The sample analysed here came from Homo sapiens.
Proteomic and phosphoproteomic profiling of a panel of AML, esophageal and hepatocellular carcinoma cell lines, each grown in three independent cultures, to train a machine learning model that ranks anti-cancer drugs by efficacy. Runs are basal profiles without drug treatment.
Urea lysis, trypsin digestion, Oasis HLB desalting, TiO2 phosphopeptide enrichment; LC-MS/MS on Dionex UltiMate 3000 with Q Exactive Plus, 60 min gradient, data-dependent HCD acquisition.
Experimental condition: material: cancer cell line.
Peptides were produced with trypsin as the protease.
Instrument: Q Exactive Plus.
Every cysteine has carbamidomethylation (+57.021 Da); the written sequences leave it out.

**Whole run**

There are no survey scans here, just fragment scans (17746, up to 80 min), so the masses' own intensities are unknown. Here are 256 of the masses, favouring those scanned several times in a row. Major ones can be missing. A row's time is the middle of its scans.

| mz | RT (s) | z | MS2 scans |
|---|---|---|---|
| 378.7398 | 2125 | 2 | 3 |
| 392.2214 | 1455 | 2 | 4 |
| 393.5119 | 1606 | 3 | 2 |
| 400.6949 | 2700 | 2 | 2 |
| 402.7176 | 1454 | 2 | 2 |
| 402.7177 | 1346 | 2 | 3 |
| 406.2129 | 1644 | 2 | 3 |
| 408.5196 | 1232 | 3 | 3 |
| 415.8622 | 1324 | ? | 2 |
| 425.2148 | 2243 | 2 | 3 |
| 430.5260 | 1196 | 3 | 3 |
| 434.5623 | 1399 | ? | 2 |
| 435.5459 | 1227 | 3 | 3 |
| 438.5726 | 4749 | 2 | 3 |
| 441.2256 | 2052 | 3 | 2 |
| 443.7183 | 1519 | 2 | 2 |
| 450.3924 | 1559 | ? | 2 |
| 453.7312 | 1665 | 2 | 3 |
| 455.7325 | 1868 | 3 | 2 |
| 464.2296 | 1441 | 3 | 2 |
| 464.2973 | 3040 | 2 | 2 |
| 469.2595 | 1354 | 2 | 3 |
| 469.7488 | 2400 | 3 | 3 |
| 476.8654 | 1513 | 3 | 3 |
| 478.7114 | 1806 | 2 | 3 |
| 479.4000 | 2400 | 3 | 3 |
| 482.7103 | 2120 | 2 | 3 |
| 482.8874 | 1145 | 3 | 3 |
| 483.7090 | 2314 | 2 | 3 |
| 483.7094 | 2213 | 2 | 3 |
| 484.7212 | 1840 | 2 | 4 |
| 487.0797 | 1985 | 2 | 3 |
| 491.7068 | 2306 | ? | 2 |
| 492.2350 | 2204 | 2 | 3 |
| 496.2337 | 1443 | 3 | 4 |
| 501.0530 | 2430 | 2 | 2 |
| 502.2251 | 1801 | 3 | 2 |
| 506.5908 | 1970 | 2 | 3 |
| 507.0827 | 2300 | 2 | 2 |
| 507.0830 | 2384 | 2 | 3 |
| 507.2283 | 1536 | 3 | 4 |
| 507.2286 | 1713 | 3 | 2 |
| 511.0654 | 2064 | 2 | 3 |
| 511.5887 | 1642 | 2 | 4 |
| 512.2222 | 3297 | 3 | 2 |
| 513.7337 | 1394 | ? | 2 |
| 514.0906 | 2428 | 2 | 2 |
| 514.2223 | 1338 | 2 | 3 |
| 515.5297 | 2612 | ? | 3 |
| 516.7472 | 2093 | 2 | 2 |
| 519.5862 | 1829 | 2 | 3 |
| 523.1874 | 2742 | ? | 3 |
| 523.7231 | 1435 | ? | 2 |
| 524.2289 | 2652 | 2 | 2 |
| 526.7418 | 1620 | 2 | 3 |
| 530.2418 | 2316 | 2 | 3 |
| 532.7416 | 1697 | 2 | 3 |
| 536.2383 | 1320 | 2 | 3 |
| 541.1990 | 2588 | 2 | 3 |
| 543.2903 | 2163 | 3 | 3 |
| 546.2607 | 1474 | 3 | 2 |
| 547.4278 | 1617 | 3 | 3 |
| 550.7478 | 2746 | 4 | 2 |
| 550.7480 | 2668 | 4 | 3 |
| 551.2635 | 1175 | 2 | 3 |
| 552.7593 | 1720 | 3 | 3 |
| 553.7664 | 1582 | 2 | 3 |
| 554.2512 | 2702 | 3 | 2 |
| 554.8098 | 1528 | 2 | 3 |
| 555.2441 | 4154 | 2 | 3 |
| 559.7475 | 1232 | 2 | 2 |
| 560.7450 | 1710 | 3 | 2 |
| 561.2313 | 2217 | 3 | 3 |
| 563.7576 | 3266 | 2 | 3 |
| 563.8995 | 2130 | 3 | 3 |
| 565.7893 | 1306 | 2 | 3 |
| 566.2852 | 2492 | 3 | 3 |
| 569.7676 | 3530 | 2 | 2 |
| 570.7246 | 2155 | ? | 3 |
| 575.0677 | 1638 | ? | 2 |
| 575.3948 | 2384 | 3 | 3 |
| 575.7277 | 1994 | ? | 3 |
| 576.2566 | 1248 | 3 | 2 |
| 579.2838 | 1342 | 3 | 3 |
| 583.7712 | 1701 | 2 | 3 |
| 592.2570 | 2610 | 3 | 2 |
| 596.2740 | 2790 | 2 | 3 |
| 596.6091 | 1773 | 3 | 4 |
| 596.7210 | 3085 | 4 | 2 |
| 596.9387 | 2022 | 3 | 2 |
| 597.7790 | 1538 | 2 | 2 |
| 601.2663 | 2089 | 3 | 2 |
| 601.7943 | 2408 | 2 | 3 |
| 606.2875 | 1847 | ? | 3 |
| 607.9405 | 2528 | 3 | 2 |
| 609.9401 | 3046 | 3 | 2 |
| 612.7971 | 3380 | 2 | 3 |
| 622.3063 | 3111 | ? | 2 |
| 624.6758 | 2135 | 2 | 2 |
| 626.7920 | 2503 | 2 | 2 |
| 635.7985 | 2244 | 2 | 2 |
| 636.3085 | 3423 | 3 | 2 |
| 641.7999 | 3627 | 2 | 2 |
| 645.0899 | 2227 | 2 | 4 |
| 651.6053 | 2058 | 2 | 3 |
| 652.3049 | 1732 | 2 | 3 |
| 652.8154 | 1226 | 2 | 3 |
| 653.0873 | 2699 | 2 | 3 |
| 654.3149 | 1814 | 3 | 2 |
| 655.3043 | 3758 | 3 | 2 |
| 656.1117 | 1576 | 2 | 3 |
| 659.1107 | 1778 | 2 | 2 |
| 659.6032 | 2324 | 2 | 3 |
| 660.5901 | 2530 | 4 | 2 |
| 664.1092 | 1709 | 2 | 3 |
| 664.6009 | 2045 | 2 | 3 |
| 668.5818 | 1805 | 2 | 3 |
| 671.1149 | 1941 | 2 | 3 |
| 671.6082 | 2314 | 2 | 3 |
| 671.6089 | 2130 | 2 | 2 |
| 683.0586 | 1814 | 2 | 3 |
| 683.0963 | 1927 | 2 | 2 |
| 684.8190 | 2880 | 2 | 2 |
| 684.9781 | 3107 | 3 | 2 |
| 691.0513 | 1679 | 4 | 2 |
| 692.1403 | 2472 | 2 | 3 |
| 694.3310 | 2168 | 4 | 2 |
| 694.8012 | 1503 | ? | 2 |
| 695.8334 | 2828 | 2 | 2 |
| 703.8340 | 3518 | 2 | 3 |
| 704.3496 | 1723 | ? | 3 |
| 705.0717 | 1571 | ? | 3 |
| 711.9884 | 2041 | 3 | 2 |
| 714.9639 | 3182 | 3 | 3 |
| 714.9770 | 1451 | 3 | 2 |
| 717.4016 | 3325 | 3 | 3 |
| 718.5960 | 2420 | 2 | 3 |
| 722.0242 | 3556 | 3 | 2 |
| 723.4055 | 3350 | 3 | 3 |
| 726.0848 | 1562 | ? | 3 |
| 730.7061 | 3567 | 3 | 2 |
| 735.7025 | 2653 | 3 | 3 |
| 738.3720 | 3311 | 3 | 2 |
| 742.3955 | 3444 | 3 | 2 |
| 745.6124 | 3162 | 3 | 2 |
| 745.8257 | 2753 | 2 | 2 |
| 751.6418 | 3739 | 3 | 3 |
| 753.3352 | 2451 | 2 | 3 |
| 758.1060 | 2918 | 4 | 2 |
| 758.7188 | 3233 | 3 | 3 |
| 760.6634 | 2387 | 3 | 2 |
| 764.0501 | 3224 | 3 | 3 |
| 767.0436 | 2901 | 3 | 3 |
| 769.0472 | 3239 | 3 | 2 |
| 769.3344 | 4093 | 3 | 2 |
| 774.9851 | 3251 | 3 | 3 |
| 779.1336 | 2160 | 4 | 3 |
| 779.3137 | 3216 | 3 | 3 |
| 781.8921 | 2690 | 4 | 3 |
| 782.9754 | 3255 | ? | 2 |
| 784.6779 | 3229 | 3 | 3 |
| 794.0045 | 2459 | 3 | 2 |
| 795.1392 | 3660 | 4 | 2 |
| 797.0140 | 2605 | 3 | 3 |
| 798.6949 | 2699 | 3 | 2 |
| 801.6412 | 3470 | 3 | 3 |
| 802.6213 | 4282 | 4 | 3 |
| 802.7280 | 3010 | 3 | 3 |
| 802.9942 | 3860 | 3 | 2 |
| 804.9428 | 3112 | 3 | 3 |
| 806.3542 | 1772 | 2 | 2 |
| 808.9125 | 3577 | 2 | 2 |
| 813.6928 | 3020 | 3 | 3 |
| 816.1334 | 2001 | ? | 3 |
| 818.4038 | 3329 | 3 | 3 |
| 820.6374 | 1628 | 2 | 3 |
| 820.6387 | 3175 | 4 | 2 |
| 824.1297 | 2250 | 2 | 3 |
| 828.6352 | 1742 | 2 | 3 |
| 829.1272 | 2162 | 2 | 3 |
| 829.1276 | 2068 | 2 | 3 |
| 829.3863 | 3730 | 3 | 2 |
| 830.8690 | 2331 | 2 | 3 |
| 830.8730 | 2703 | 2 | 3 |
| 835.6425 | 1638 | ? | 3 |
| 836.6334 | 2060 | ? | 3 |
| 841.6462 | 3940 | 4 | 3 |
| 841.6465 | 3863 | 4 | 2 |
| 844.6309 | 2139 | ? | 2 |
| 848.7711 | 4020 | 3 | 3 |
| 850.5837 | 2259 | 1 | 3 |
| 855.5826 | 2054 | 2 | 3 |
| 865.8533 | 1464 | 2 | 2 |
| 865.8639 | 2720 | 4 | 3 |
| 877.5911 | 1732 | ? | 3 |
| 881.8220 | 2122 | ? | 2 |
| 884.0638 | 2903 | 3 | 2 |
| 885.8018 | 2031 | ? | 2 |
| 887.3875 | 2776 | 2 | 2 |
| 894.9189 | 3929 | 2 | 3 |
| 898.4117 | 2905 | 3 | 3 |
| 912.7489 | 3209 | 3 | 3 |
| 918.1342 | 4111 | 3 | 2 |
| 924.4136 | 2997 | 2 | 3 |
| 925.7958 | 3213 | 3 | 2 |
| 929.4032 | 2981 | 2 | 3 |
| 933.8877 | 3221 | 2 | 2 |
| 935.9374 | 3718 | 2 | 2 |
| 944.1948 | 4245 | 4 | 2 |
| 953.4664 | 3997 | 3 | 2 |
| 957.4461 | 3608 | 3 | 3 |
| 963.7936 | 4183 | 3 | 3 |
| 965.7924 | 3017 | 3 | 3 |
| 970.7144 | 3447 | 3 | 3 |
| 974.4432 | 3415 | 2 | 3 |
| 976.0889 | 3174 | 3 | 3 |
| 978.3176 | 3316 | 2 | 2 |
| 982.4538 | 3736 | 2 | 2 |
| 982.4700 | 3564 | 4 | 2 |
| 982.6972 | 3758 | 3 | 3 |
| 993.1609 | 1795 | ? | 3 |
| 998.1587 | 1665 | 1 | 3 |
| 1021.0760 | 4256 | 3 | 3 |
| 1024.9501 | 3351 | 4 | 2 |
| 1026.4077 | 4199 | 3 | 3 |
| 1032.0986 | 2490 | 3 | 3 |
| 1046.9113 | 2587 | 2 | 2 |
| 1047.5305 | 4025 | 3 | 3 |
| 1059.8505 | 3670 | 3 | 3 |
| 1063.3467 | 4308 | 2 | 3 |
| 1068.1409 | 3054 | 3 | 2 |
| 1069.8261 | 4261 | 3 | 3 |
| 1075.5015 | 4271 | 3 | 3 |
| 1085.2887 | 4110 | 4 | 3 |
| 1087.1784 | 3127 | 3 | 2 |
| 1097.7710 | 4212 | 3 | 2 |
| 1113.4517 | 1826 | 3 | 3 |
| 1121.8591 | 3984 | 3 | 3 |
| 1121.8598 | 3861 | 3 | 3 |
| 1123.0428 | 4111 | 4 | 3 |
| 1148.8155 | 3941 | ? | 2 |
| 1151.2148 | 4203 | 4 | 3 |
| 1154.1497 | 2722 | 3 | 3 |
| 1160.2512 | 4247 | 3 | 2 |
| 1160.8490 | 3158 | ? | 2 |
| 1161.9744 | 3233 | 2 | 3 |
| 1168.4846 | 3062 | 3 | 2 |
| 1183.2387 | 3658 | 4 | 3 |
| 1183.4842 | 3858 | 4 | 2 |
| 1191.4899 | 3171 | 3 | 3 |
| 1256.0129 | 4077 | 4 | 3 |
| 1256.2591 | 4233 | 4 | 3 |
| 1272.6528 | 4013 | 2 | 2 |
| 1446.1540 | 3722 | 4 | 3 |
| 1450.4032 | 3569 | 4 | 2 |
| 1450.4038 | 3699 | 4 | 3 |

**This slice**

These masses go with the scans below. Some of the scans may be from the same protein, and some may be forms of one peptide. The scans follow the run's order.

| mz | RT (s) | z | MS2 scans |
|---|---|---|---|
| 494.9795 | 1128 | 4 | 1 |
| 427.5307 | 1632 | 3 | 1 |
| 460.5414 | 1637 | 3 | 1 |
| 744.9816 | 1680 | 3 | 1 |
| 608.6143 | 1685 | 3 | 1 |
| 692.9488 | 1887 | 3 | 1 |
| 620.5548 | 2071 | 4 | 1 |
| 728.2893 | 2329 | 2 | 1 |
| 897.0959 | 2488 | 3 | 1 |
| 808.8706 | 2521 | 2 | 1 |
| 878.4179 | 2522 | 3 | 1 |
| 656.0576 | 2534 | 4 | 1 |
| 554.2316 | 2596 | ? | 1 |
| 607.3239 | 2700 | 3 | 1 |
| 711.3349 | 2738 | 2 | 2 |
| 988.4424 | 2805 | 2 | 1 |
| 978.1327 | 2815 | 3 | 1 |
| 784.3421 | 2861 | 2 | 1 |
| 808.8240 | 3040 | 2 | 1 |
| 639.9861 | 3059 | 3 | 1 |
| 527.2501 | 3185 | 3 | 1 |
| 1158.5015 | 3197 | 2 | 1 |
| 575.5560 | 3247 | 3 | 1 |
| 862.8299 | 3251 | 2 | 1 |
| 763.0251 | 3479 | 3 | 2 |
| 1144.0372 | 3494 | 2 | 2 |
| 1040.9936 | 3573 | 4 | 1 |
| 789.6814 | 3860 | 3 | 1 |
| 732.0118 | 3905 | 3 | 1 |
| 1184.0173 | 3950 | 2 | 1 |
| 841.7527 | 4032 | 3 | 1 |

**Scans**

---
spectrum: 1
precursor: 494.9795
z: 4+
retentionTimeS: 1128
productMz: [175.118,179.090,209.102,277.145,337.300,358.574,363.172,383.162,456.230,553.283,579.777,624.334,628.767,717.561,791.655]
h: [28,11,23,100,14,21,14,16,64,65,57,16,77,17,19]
Peak annotations:
  175.118 y1
  209.102 b2
  277.145 y5^2+
  383.162 b4
  456.230 y4
  553.283 y5
  579.777 b12-98^2+
  628.767 b12^2+
Plausible peptides:
- HASSS(ph)PESPKPAPAPGSHR (confidence 0.40)
- HASSSPES(ph)PKPAPAPGSHR (confidence 0.35)
- HAS(ph)SSPESPKPAPAPGSHR (confidence 0.05)
- HASS(ph)SPESPKPAPAPGSHR (confidence 0.05)
Positional isomers that this scan does not fully resolve.

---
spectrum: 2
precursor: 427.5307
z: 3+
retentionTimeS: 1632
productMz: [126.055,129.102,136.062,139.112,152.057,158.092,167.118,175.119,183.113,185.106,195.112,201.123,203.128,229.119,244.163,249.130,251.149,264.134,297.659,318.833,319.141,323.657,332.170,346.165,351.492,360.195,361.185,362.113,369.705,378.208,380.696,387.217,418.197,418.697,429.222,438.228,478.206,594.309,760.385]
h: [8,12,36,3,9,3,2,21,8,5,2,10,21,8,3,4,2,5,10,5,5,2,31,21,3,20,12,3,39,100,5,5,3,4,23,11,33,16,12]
Peak annotations:
  158.092 y1-17
  175.119 y1
  201.123 a2
  229.119 b2
  249.130 y4^2+
  297.659 y5^2+
  319.141 y8^3+
  332.170 y6-98^2+
  351.492 y9^3+
  360.195 y3
  362.113 internal PPS(ph)
  380.696 y7-98^2+
  429.222 y8-98^2+
  478.206 y8^2+
  594.309 y5
  760.385 y7-98
Plausible peptides:
- LDPPPS(ph)PHANR (confidence 0.99)

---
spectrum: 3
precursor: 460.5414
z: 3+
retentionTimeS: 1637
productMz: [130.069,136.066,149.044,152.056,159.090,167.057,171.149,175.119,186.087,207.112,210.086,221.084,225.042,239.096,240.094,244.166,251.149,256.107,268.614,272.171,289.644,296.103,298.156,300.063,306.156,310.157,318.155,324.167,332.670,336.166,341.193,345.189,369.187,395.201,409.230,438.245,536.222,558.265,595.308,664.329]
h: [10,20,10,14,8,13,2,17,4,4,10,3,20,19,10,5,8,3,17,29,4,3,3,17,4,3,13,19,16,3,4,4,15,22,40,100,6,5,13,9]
Peak annotations:
  175.119 y1
  186.087 internal GQ
  268.614 y4^2+
  272.171 y2
  306.156 b3-18
  324.167 b3
  341.193 y3-98
  395.201 b4
  438.245 y4-98
  536.222 y4
  558.265 b5
Plausible peptides:
- SVHAYTGQPS(ph)PR (confidence 0.99)

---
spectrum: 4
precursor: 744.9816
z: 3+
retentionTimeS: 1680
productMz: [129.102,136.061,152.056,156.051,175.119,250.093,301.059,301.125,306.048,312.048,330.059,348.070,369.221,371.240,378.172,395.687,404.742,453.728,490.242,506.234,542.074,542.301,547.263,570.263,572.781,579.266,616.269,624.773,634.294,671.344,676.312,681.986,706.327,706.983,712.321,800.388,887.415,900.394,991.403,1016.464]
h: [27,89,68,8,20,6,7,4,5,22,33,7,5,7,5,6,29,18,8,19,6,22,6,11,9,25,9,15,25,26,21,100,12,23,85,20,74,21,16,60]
Peak annotations:
  175.119 y1
  371.240 y3
  490.242 b4
  542.301 y5
  547.263 b5
  572.781 y10^2+
  624.773 b11-98^2+
  634.294 b6
  671.344 y6
  712.321 precursor-98^3+
  800.388 y7
  887.415 y8
  991.403 b9-98
  1016.464 y9
Plausible peptides:
- RGFEGSCS(ph)QKESEEGNPVR (confidence 0.90)
- RGFEGS(ph)CSQKESEEGNPVR (confidence 0.10)
Positional isomers that this scan does not fully resolve.

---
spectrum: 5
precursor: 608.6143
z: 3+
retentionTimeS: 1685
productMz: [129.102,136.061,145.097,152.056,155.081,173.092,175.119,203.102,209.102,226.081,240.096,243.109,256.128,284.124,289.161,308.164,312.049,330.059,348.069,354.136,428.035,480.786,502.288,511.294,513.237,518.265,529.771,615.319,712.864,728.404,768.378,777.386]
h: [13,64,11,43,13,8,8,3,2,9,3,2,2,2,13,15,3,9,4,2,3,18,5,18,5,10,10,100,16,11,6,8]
Peak annotations:
  145.097 a2
  155.081 b2-18
  173.092 b2
  175.119 y1
  243.109 internal GQG
  284.124 b3-18
  289.161 y2
  308.164 y6^2+
  518.265 y5
  615.319 y6
  712.864 y14-98^2+
  728.404 y7
  777.386 y15-98^2+
Plausible peptides:
- ATEGQGS(ph)EQKIPGATNR (confidence 0.90)

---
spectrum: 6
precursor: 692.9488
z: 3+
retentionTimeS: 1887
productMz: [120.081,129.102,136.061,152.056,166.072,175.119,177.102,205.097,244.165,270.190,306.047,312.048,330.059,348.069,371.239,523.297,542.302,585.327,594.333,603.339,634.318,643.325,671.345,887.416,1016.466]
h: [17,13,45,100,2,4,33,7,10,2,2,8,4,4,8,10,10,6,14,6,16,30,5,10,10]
Peak annotations:
  120.081 imm. F
  175.119 y1
  177.102 a2
  205.097 b2
  371.239 y3
  542.302 y5
  671.345 y6
  887.416 y8
  1016.466 y9
Plausible peptides:
- GFEGS(ph)CSQKESEEGNPVR (confidence 0.45)
- GFEGSCS(ph)QKESEEGNPVR (confidence 0.40)
Positional isomers that this scan does not fully resolve.

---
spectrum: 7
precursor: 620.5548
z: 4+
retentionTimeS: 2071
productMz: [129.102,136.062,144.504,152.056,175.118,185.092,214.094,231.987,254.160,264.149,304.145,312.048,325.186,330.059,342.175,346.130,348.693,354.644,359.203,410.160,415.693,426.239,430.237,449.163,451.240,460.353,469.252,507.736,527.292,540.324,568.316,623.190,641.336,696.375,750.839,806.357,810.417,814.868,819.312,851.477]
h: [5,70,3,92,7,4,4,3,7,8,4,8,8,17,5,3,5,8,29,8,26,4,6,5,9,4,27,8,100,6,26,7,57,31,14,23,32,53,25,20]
Peak annotations:
  175.118 y1
  185.092 internal PS
  254.160 b2
  264.149 y5^2+
  325.186 internal PLN
  342.175 y3-17
  348.693 b7^2+
  359.203 y3
  426.239 y8^2+
  430.237 y4
  451.240 b5-18
  469.252 b5
  527.292 y5
  540.324 a6
  568.316 b6
  641.336 y6
  696.375 b7
  750.839 b13^2+
  806.357 b14-17^2+
  810.417 b8
  814.868 b14^2+
  819.312 internal PVY(ph)HNQ
  851.477 y8
Plausible peptides:
- RPAGSVQNPVY(ph)HNQPLNPAPSR (confidence 0.99)

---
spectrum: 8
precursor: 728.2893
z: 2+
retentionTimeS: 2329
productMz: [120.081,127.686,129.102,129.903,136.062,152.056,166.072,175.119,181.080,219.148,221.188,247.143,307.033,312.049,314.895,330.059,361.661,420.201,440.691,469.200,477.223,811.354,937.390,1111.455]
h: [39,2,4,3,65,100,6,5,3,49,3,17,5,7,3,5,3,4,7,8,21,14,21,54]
Peak annotations:
  120.081 imm. F
  175.119 y1
  219.148 a2
  247.143 b2
  420.201 y4
  440.691 y10-98^2+
  469.200 y11-98^2+
  477.223 y5
  811.354 y9
  937.390 y11-98
  1111.455 y13-98
Plausible peptides:
- FVSSGS(ph)GGGYGGGMR (confidence 0.99)

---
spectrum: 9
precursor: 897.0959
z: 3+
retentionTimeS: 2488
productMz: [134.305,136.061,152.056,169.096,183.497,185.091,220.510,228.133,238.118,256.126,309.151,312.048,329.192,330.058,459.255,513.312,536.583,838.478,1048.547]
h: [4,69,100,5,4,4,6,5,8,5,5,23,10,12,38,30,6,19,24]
Peak annotations:
  169.096 b2
  228.133 a3
  238.118 b3-18
  256.126 b3
  309.151 b4-18
  329.192 y3
  513.312 y5
  838.478 y8
Plausible peptides:
- APSATSPSGQLPHHS(ph)STQPLDLAPGR (confidence 0.15)
- APSATS(ph)PSGQLPHHSSTQPLDLAPGR (confidence 0.15)
- APSATSPSGQLPHHSS(ph)TQPLDLAPGR (confidence 0.15)
- APSATSPSGQLPHHSST(ph)QPLDLAPGR (confidence 0.10)
- another sequence or form (confidence 0.45)
Positional isomers that this scan does not fully resolve.

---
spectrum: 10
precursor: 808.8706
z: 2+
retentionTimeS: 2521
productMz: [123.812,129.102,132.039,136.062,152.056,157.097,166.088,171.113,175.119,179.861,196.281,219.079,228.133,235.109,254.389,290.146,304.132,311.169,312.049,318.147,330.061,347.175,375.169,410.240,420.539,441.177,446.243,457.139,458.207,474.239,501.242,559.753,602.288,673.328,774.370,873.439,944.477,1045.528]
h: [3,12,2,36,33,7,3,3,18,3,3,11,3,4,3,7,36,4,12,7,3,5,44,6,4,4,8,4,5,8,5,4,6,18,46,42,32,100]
Peak annotations:
  129.102 a2
  157.097 b2
  171.113 internal AV
  175.119 y1
  219.079 internal M(ox)A
  290.146 y2
  304.132 b3
  311.169 b4-64
  318.147 internal VM(ox)A
  347.175 a4
  375.169 b4
  410.240 b5-64
  446.243 a5
  457.139 y3
  474.239 b5
  501.242 y5-98
  602.288 y6-98
  673.328 y7-98
  774.370 y8-98
  873.439 y9-98
  944.477 y10-98
  1045.528 y11-98
Plausible peptides:
- GVM(ox)AVTAVTATAAS(ph)DR (confidence 0.98)

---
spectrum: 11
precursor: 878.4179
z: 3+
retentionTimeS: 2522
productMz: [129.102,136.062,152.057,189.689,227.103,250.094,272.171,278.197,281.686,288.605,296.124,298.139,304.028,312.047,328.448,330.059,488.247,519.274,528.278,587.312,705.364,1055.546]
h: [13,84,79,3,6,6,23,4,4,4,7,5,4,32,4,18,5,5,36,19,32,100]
Peak annotations:
  272.171 y2
  298.139 internal PEA
  488.247 y4
  519.274 y10-18^2+
  528.278 y10^2+
  587.312 y5
  1055.546 y10
Plausible peptides:
- KELQAEATVSGS(ph)PEAPGTNVVSEPR (confidence 0.45)
- KELQAEATVS(ph)GSPEAPGTNVVSEPR (confidence 0.10)
- KELQAEAT(ph)VSGSPEAPGTNVVSEPR (confidence 0.05)
- another sequence or form (confidence 0.40)
Positional isomers that this scan does not fully resolve.

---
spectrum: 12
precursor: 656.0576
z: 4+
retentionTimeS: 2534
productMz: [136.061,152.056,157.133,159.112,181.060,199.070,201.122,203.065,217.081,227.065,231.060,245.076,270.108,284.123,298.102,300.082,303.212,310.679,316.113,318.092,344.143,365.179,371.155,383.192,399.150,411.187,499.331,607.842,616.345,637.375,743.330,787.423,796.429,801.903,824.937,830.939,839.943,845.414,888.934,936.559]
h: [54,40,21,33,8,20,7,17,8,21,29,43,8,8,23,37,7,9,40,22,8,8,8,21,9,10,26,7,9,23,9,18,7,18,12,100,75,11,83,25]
Peak annotations:
  203.065 internal DS
  217.081 a2
  227.065 b2-18
  231.060 internal DD
  245.076 b2
  298.102 b3-18
  300.082 internal DDS-18
  303.212 y2
  316.113 b3
  318.092 internal DDS
  344.143 internal LDD
  411.187 b4-18
  499.331 y4
  616.345 y12-98^2+
  796.429 y16-98^2+
  801.903 y15^2+
  839.943 y17-98^2+
  845.414 y16^2+
  888.934 y17^2+
  936.559 y9-98
Plausible peptides:
- EDALDDSVSSSSVHASPLASS(ph)PVRK (confidence 0.60)
- EDALDDSVSSSSVHASPLAS(ph)SPVRK (confidence 0.20)
- EDALDDSVSSSSVHAS(ph)PLASSPVRK (confidence 0.10)
Positional isomers that this scan does not fully resolve.

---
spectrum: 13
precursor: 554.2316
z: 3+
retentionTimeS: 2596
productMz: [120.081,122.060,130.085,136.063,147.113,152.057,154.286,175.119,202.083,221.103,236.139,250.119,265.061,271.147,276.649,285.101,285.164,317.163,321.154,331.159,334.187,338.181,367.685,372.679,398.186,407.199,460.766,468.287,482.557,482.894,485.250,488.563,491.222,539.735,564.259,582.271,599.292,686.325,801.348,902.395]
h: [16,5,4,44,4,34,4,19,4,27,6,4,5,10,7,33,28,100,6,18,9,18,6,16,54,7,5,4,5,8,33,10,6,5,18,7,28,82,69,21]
Peak annotations:
  120.081 imm. F
  175.119 y1
  202.083 internal SN
  221.103 b2-64
  285.101 b2
  321.154 y2-17
  331.159 b6-98^2+
  334.187 b3-64
  338.181 y2
  398.186 b3
  485.250 y3
  491.222 y8-18^2+
  539.735 b10-98^2+
  564.259 b5-98
  582.271 y4-17
  599.292 y4
  686.325 y5
  801.348 y6
  902.395 y7
Plausible peptides:
- M(ox)HLPS(ph)PTDSNFYR (confidence 0.95)

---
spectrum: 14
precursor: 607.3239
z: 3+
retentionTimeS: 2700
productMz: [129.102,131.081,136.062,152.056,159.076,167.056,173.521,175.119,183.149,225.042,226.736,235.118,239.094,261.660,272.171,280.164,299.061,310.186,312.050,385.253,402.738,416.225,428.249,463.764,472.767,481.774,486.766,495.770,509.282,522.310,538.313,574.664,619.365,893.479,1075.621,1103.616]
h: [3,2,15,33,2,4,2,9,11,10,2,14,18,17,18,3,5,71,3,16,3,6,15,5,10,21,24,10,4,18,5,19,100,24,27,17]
Peak annotations:
  131.081 a2
  159.076 b2
  175.119 y1
  235.118 internal PH
  261.660 y4^2+
  272.171 y2
  310.186 y5^2+
  385.253 y3
  416.225 b4
  495.770 b10-98^2+
  522.310 y4
  574.664 precursor-98^3+
  619.365 y5
  893.479 b9-98
  1103.616 b11-98
Plausible peptides:
- ASTRPPTLS(ph)PIPHIPR (confidence 0.90)
- ASTRPPT(ph)LSPIPHIPR (confidence 0.10)
Positional isomers that this scan does not fully resolve.

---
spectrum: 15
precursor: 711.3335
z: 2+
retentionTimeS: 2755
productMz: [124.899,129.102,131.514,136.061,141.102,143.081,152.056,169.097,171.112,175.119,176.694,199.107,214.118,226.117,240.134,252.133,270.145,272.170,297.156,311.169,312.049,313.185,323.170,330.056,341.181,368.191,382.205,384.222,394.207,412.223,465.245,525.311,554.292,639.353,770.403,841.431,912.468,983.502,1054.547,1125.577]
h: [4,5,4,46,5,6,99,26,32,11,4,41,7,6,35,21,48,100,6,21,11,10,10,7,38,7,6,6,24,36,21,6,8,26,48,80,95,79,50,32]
Peak annotations:
  141.102 internal PA-28
  143.081 internal AA
  169.097 internal PA
  171.112 a2
  175.119 y1
  199.107 b2
  214.118 internal AAA
  240.134 internal PAA
  252.133 b3-18
  270.145 b3
  272.170 y2
  311.169 internal PAAA
  313.185 a4
  323.170 b4-18
  341.181 b4
  382.205 internal PAAAA
  384.222 a5
  394.207 b5-18
  412.223 b5
  465.245 b6-18
  525.311 y5-98
  554.292 b7
  639.353 y6-98
  770.403 y7-98
  841.431 y8-98
  912.468 b10
  983.502 b11
  1054.547 y11-98
  1125.577 y12-98
Plausible peptides:
- TPAAAAAMNLAS(ph)PR (confidence 0.99)

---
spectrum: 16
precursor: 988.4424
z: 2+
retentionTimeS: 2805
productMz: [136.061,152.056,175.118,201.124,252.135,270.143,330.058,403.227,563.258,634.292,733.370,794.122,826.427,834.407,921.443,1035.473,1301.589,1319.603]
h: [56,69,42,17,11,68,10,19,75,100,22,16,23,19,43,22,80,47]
Peak annotations:
  175.118 y1
  201.124 b2
  270.143 b3-18
  403.227 y3
  563.258 y4
  634.292 y5
  733.370 y6
  834.407 y7
  921.443 y8
  1035.473 y9
  1319.603 y12-98
Plausible peptides:
- LSSLSATS(ph)NNSTVACIDR (confidence 0.60)
- LSSLSAT(ph)SNNSTVACIDR (confidence 0.35)
Positional isomers that this scan does not fully resolve.

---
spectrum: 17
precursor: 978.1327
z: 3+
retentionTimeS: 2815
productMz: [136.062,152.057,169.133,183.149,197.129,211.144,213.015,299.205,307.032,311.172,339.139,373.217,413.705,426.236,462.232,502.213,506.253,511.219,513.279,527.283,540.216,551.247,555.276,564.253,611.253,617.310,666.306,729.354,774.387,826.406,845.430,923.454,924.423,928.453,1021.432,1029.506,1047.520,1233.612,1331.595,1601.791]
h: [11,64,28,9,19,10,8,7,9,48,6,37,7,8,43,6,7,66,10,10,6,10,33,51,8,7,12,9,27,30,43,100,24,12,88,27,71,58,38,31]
Peak annotations:
  169.133 internal PV-28
  183.149 internal PL-28
  197.129 internal PV
  211.144 internal PL
  311.172 internal PVN
  339.139 b4
  373.217 y3
  413.705 y8-98^2+
  426.236 internal PLSQ
  462.232 y9-98^2+
  502.213 y9-18^2+
  511.219 y9^2+
  513.279 y5-98
  540.216 y4
  555.276 internal PLSQE
  564.253 b6
  611.253 y5
  617.310 y12-98^2+
  666.306 y12^2+
  729.354 y7-98
  774.387 b8
  826.406 y8-98
  845.430 b9
  923.454 y9-98
  928.453 b10-18
  1021.432 y9
  1029.506 b11-18
  1047.520 b11
  1233.612 y12-98
  1331.595 y12
  1601.791 b16
Plausible peptides:
- HGGSPQPLATTPLSQEPVNPPSEAS(ph)PTR (confidence 0.90)

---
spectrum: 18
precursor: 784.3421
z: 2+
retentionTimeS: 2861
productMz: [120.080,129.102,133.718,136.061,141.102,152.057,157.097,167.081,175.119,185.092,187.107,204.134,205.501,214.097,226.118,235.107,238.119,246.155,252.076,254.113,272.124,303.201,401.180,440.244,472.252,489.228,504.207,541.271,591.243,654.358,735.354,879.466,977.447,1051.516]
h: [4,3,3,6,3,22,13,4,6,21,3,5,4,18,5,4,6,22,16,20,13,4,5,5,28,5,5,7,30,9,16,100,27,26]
Peak annotations:
  120.080 imm. F
  157.097 a2
  167.081 b2-18
  175.119 y1
  185.092 b2
  226.118 internal PQ
  235.107 internal SF
  246.155 y2
  254.113 b3-18
  272.124 b3
  401.180 b4-18
  440.244 y8-98^2+
  472.252 y4
  489.228 y8^2+
  504.207 internal PSFGD
  541.271 y5-98
  591.243 b6
  654.358 y6-98
  735.354 precursor-98^2+
  879.466 y8-98
  977.447 y8
  1051.516 y10-98
Plausible peptides:
- SPSFGDPQLS(ph)PEAR (confidence 0.99)

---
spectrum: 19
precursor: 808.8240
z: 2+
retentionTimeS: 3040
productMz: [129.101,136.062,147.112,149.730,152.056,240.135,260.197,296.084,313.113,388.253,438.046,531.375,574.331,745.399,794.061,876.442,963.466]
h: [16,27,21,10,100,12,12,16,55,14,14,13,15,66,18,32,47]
Peak annotations:
  129.101 y1-18
  147.112 y1
  260.197 y2
  313.113 b3-98
  388.253 y3
  574.331 y4
  745.399 y6
  876.442 y7
  963.466 y8
Plausible peptides:
- S(ph)NEDQSMGNWQIK (confidence 0.99)

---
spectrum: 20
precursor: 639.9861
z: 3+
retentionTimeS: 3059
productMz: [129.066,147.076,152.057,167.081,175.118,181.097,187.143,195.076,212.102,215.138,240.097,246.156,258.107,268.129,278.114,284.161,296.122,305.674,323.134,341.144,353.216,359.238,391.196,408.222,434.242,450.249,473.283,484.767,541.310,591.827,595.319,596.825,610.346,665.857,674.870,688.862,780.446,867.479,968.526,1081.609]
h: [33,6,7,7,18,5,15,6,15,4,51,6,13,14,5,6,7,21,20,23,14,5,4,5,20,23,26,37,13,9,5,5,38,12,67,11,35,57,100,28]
Peak annotations:
  175.118 y1
  187.143 internal TL-28
  215.138 internal TL
  240.097 b2-18
  246.156 y2
  258.107 b2
  305.674 y5^2+
  341.144 b3-18
  359.238 y3
  434.242 y8^2+
  473.283 y4
  484.767 y9^2+
  541.310 y10^2+
  591.827 y11^2+
  610.346 y5
  674.870 y13-98^2+
  780.446 y7
  867.479 y8
  968.526 y9
  1081.609 y10
Plausible peptides:
- EQTLS(ph)PTITSGLHNIAR (confidence 0.98)

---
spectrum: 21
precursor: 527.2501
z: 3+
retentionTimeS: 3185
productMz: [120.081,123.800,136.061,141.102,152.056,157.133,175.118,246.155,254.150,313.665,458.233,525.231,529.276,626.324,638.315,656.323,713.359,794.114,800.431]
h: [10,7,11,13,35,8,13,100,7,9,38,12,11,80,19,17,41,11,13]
Peak annotations:
  157.133 a2
  175.118 y1
  246.155 y2
  254.150 b3-98
  313.665 y6^2+
  458.233 y4
  529.276 y5
  626.324 y6
  656.323 b7-98
  713.359 y7
Plausible peptides:
- ALS(ph)SDSILSPAPDAR (confidence 0.45)
- ALSSDS(ph)ILSPAPDAR (confidence 0.30)
- ALSS(ph)DSILSPAPDAR (confidence 0.20)
Positional isomers that this scan does not fully resolve.

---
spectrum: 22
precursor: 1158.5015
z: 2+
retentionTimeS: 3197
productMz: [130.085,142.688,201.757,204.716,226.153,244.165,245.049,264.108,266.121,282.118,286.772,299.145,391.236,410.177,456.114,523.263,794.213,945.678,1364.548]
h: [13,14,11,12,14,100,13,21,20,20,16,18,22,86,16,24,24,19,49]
Peak annotations:
  130.085 y1-17
  226.153 y2-18
  244.165 y2
  264.108 b3-18
  282.118 b3
  391.236 y3
  410.177 b4
  456.114 internal PDY(ph)
  523.263 b5
  1364.548 y10
Plausible peptides:
- GSHQISLDNPDY(ph)QQDFFPK (confidence 0.85)
- another sequence or form (confidence 0.15)

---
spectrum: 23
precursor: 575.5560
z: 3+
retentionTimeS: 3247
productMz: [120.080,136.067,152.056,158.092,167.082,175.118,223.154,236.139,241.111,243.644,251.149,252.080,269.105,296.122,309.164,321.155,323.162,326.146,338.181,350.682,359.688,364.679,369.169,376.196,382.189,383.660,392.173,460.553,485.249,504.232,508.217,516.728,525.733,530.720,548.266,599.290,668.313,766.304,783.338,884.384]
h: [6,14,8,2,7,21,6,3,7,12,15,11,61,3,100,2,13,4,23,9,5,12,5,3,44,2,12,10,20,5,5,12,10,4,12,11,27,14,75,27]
Compared with scan 13, the neutral mass is about 63.97 Da heavier. Shared peaks include scan 13's y1, y2, y3 and y4.
Peak annotations:
  120.080 imm. F
  158.092 y1-17
  175.118 y1
  223.154 internal HL-28
  241.111 a2
  251.149 internal HL
  269.105 b2
  321.155 y2-17
  323.162 b6-98^2+
  338.181 y2
  382.189 b3
  392.173 y6-98^2+
  485.249 y3
  548.266 b5-98
  599.290 y4
  668.313 y5-98
  783.338 y6-98
  884.384 y7-98
Plausible peptides:
- MHLPS(ph)PTDS(ph)NFYR (confidence 0.99)

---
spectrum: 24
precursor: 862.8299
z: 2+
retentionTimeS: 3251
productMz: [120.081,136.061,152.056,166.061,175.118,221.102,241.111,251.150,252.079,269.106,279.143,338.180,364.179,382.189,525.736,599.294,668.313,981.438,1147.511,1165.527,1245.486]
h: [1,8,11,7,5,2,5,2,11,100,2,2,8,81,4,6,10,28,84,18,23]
The same neutral mass as scan 23, in a different charge state and at about the same time. Shared peaks include scan 23's b2, b3, y1, y2 and y4.
Peak annotations:
  120.081 imm. F
  175.118 y1
  241.111 a2
  251.150 internal HL
  269.106 b2
  338.180 y2
  364.179 b3-18
  382.189 b3
  599.294 y4
  668.313 y5-98
  981.438 y8-98
  1245.486 y10-98
Plausible peptides:
- MHLPS(ph)PTDS(ph)NFYR (confidence 0.95)
- MHLPS(ph)PT(ph)DSNFYR (confidence 0.05)
Positional isomers that this scan does not fully resolve.

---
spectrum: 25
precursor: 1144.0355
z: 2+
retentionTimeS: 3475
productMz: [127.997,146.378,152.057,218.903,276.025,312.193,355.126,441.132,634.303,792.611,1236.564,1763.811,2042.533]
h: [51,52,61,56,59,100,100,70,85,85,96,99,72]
Peak annotations:
  312.193 b3
  634.303 y5
  1236.564 y11
Plausible peptides:
- TPLLSSLS(ph)ATSNNSTVACIDR (confidence 0.25)
- TPLLSS(ph)LSATSNNSTVACIDR (confidence 0.15)
- TPLLS(ph)SLSATSNNSTVACIDR (confidence 0.10)
- another sequence or form (confidence 0.50)
Positional isomers that this scan does not fully resolve.

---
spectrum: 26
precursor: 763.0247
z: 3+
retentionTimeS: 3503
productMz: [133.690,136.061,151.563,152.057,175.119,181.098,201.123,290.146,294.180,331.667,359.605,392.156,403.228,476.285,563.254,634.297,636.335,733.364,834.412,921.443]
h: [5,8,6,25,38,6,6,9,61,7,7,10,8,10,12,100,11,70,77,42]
Peak annotations:
  175.119 y1
  181.098 b2-98
  201.123 internal LS
  290.146 y2
  294.180 b3-98
  392.156 b3
  403.228 y3
  563.254 y4
  634.297 y5
  733.364 y6
  834.412 y7
  921.443 y8
Plausible peptides:
- T(ph)PLLSSLSATSNNSTVACIDR (confidence 0.95)

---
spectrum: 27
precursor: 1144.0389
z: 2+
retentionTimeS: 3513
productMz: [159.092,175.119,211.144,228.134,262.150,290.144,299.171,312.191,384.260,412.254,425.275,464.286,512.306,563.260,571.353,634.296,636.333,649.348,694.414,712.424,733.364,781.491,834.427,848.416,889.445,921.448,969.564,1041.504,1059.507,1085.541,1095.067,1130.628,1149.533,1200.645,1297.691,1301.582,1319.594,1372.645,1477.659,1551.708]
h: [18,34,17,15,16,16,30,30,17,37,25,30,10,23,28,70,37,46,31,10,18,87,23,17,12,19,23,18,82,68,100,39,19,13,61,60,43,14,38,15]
The same neutral mass as scan 26, in a different charge state and at about the same time. A modification may sit on another residue here, which would move the fragments between the two sites. The peaks in common include scan 26's y1, y2, y4, y5, y6 and y8.
Peak annotations:
  175.119 y1
  290.144 y2
  312.191 b3
  425.275 b4
  512.306 b5
  563.260 y4
  634.296 y5
  694.414 b7-18
  712.424 b7
  733.364 y6
  921.448 y8
  1149.533 y10
  1319.594 y12-98
  1477.659 y14-98
Plausible peptides:
- TPLLSSLSATS(ph)NNSTVACIDR (confidence 0.80)
- TPLLSSLSAT(ph)SNNSTVACIDR (confidence 0.15)
Positional isomers that this scan does not fully resolve.

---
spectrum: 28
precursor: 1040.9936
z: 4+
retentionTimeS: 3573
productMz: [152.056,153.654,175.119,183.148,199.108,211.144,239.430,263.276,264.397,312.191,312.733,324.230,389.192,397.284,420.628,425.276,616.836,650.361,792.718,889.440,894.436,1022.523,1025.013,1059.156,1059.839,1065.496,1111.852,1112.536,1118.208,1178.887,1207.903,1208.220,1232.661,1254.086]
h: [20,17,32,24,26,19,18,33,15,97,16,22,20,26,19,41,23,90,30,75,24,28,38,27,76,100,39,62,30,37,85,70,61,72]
Peak annotations:
  175.119 y1
  199.108 b2
  312.191 b3
  324.230 internal PLL
  397.284 a4
  425.276 b4
  616.836 y10^2+
  650.361 y5
  889.440 y15^2+
  894.436 y7
  1022.523 y8
  1025.013 y17^2+
  1232.661 y10
Plausible peptides:
- TPLLS(ph)SLSATSNNSTVACIDRN(deam)GLQSCPIKEDSFLQR (confidence 0.80)
- another sequence or form (confidence 0.20)

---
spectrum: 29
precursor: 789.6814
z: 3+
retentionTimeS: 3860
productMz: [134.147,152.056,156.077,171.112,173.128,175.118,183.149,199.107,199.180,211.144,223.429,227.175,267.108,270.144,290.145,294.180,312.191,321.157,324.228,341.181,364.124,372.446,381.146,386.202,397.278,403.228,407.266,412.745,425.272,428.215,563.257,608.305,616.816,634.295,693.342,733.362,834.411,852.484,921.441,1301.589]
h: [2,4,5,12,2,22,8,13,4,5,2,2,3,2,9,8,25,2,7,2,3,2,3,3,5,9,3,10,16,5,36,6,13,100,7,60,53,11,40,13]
Peak annotations:
  171.112 a2
  175.118 y1
  183.149 internal PL-28
  199.107 b2
  199.180 internal LL-28
  211.144 internal PL
  227.175 internal LL
  290.145 y2
  294.180 b3-18
  312.191 b3
  324.228 internal PLL
  386.202 y3-17
  397.278 a4
  403.228 y3
  407.266 b4-18
  425.272 b4
  563.257 y4
  634.295 y5
  733.362 y6
  834.411 y7
  852.484 b9-98
  921.441 y8
Plausible peptides:
- TPLLSS(ph)LSATS(ph)NNSTVACIDR (confidence 0.25)
- TPLLSSLS(ph)ATS(ph)NNSTVACIDR (confidence 0.20)
- TPLLS(ph)SLSATS(ph)NNSTVACIDR (confidence 0.15)
- TPLLSS(ph)LSAT(ph)SNNSTVACIDR (confidence 0.10)
- another sequence or form (confidence 0.30)
Positional isomers that this scan does not fully resolve.

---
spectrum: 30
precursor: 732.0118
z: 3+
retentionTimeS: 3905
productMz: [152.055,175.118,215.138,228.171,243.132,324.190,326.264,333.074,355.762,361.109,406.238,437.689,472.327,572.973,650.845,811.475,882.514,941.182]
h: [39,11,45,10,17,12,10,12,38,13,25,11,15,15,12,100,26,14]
Peak annotations:
  175.118 y1
  215.138 a2
  243.132 b2
  324.190 b3-18
  406.238 y7^2+
  472.327 y4
  811.475 y7
  882.514 y8
Plausible peptides:
- ELVEPLT(ph)PS(ph)GEAPNQALLR (confidence 0.90)

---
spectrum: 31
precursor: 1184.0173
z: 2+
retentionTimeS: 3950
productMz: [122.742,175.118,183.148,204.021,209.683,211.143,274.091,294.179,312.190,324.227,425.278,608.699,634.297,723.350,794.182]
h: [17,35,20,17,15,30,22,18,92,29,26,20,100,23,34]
Peak annotations: none
Plausible peptides: not identified

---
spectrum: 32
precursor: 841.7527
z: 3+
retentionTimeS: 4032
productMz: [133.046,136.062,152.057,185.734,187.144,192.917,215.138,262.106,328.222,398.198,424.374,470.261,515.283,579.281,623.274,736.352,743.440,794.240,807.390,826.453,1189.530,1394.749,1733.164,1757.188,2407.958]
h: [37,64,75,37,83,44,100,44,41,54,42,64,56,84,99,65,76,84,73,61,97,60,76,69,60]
Peak annotations:
  187.144 a2
  215.138 b2
  328.222 b3
  470.261 internal PTALS
  623.274 y5
  736.352 y6
  807.390 y7
  1189.530 y11-98
Plausible peptides:
- TLLAQGNQIALLDS(ph)PTALSMEEK (confidence 0.90)

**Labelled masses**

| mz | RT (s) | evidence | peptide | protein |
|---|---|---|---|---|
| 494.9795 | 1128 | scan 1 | HASSS(ph)PESPKPAPAPGSHR (site uncertain) | SRRM2 |
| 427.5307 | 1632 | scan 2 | LDPPPS(ph)PHANR | AGAP1 |
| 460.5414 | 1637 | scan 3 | SVHAYTGQPS(ph)PR | MISP |
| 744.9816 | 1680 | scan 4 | RGFEGSCS(ph)QKESEEGNPVR (site uncertain) | HTATSF1 |
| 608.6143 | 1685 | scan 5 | ATEGQGS(ph)EQKIPGATNR | SERPINC1 of Bos taurus, a contaminant |
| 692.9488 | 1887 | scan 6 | GFEGS(ph)CSQKESEEGNPVR (site uncertain) | HTATSF1 |
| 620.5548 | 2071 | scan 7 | RPAGSVQNPVY(ph)HNQPLNPAPSR | EGFR |
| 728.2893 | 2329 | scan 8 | FVSSGS(ph)GGGYGGGMR | KRT15 (or a close relative), a contaminant |
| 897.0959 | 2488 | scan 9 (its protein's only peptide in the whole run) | APSATSPSGQLPHHS(ph)STQPLDLAPGR (only a guess) | ATXN1L, if the peptide is right (rests on one peptide) |
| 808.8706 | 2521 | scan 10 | GVM(ox)AVTAVTATAAS(ph)DR | HDGFL2 |
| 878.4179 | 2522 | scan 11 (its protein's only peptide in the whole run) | KELQAEATVSGS(ph)PEAPGTNVVSEPR (only a guess) | UBXN6, if the peptide is right (rests on one peptide) |
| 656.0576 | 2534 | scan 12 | EDALDDSVSSSSVHASPLASS(ph)PVRK (site uncertain) | RANBP2 (or a close relative) |
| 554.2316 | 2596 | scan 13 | M(ox)HLPS(ph)PTDSNFYR | EGFR |
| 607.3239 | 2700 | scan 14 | ASTRPPTLS(ph)PIPHIPR (site uncertain) | RB1 |
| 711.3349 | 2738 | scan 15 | TPAAAAAMNLAS(ph)PR | SRRM2 |
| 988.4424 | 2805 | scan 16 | LSSLSATS(ph)NNSTVACIDR (site uncertain) | EGFR |
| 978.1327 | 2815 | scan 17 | HGGSPQPLATTPLSQEPVNPPSEAS(ph)PTR | SRRM2 |
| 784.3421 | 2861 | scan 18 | SPSFGDPQLS(ph)PEAR | SVIL (or a close relative) |
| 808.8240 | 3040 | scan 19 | S(ph)NEDQSMGNWQIK | LMNA |
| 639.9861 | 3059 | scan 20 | EQTLS(ph)PTITSGLHNIAR | SEC31A |
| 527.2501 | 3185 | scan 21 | ALS(ph)SDSILSPAPDAR (site uncertain) | MISP |
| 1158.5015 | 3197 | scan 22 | GSHQISLDNPDY(ph)QQDFFPK | EGFR |
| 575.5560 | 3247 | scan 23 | MHLPS(ph)PTDS(ph)NFYR | EGFR |
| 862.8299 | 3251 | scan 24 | MHLPS(ph)PTDS(ph)NFYR (site uncertain) | EGFR |
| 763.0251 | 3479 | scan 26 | T(ph)PLLSSLSATSNNSTVACIDR | EGFR |
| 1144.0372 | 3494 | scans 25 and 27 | TPLLSSLSATS(ph)NNSTVACIDR (site uncertain) | EGFR |
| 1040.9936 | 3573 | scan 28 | TPLLS(ph)SLSATSNNSTVACIDRN(deam)GLQSCPIKEDSFLQR (uncertain) | EGFR, if the peptide is right |
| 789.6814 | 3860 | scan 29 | TPLLSS(ph)LSATS(ph)NNSTVACIDR (only a guess) | EGFR, if the peptide is right |
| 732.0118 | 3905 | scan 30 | ELVEPLT(ph)PS(ph)GEAPNQALLR | EGFR |
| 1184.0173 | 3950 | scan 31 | unknown | - |
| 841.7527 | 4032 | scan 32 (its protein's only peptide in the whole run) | TLLAQGNQIALLDS(ph)PTALSMEEK | KIF16B (rests on one peptide) |

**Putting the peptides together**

- Scans 1, 15 and 17: 3 peptides of Serine/arginine repetitive matrix protein 2 (SRRM2, Q9UQ35). These scans cover residues 374-401, 433-451 and 2261-2274 of its 2752 residues.
- Scans 3 and 21: 2 peptides of Mitotic interactor and substrate of PLK1 (MISP, Q8IVT2). These scans cover residues 69-80 and 392-406 of its 679 residues.
- Scans 4 and 6: 2 peptides of 17S U2 SnRNP complex component HTATSF1 (HTATSF1, O43719). These scans cover residues 474-492 of its 755 residues.
- Scans 7, 13, 16, 22, 23, 24, 26, 27 and 30: 6 peptides of Epidermal growth factor receptor (EGFR, P00533). These scans cover residues 687-705, 987-999, 1032-1052, 1100-1121 and 1161-1179 of its 1210 residues. Scans 25, 28 and 29 may belong here too.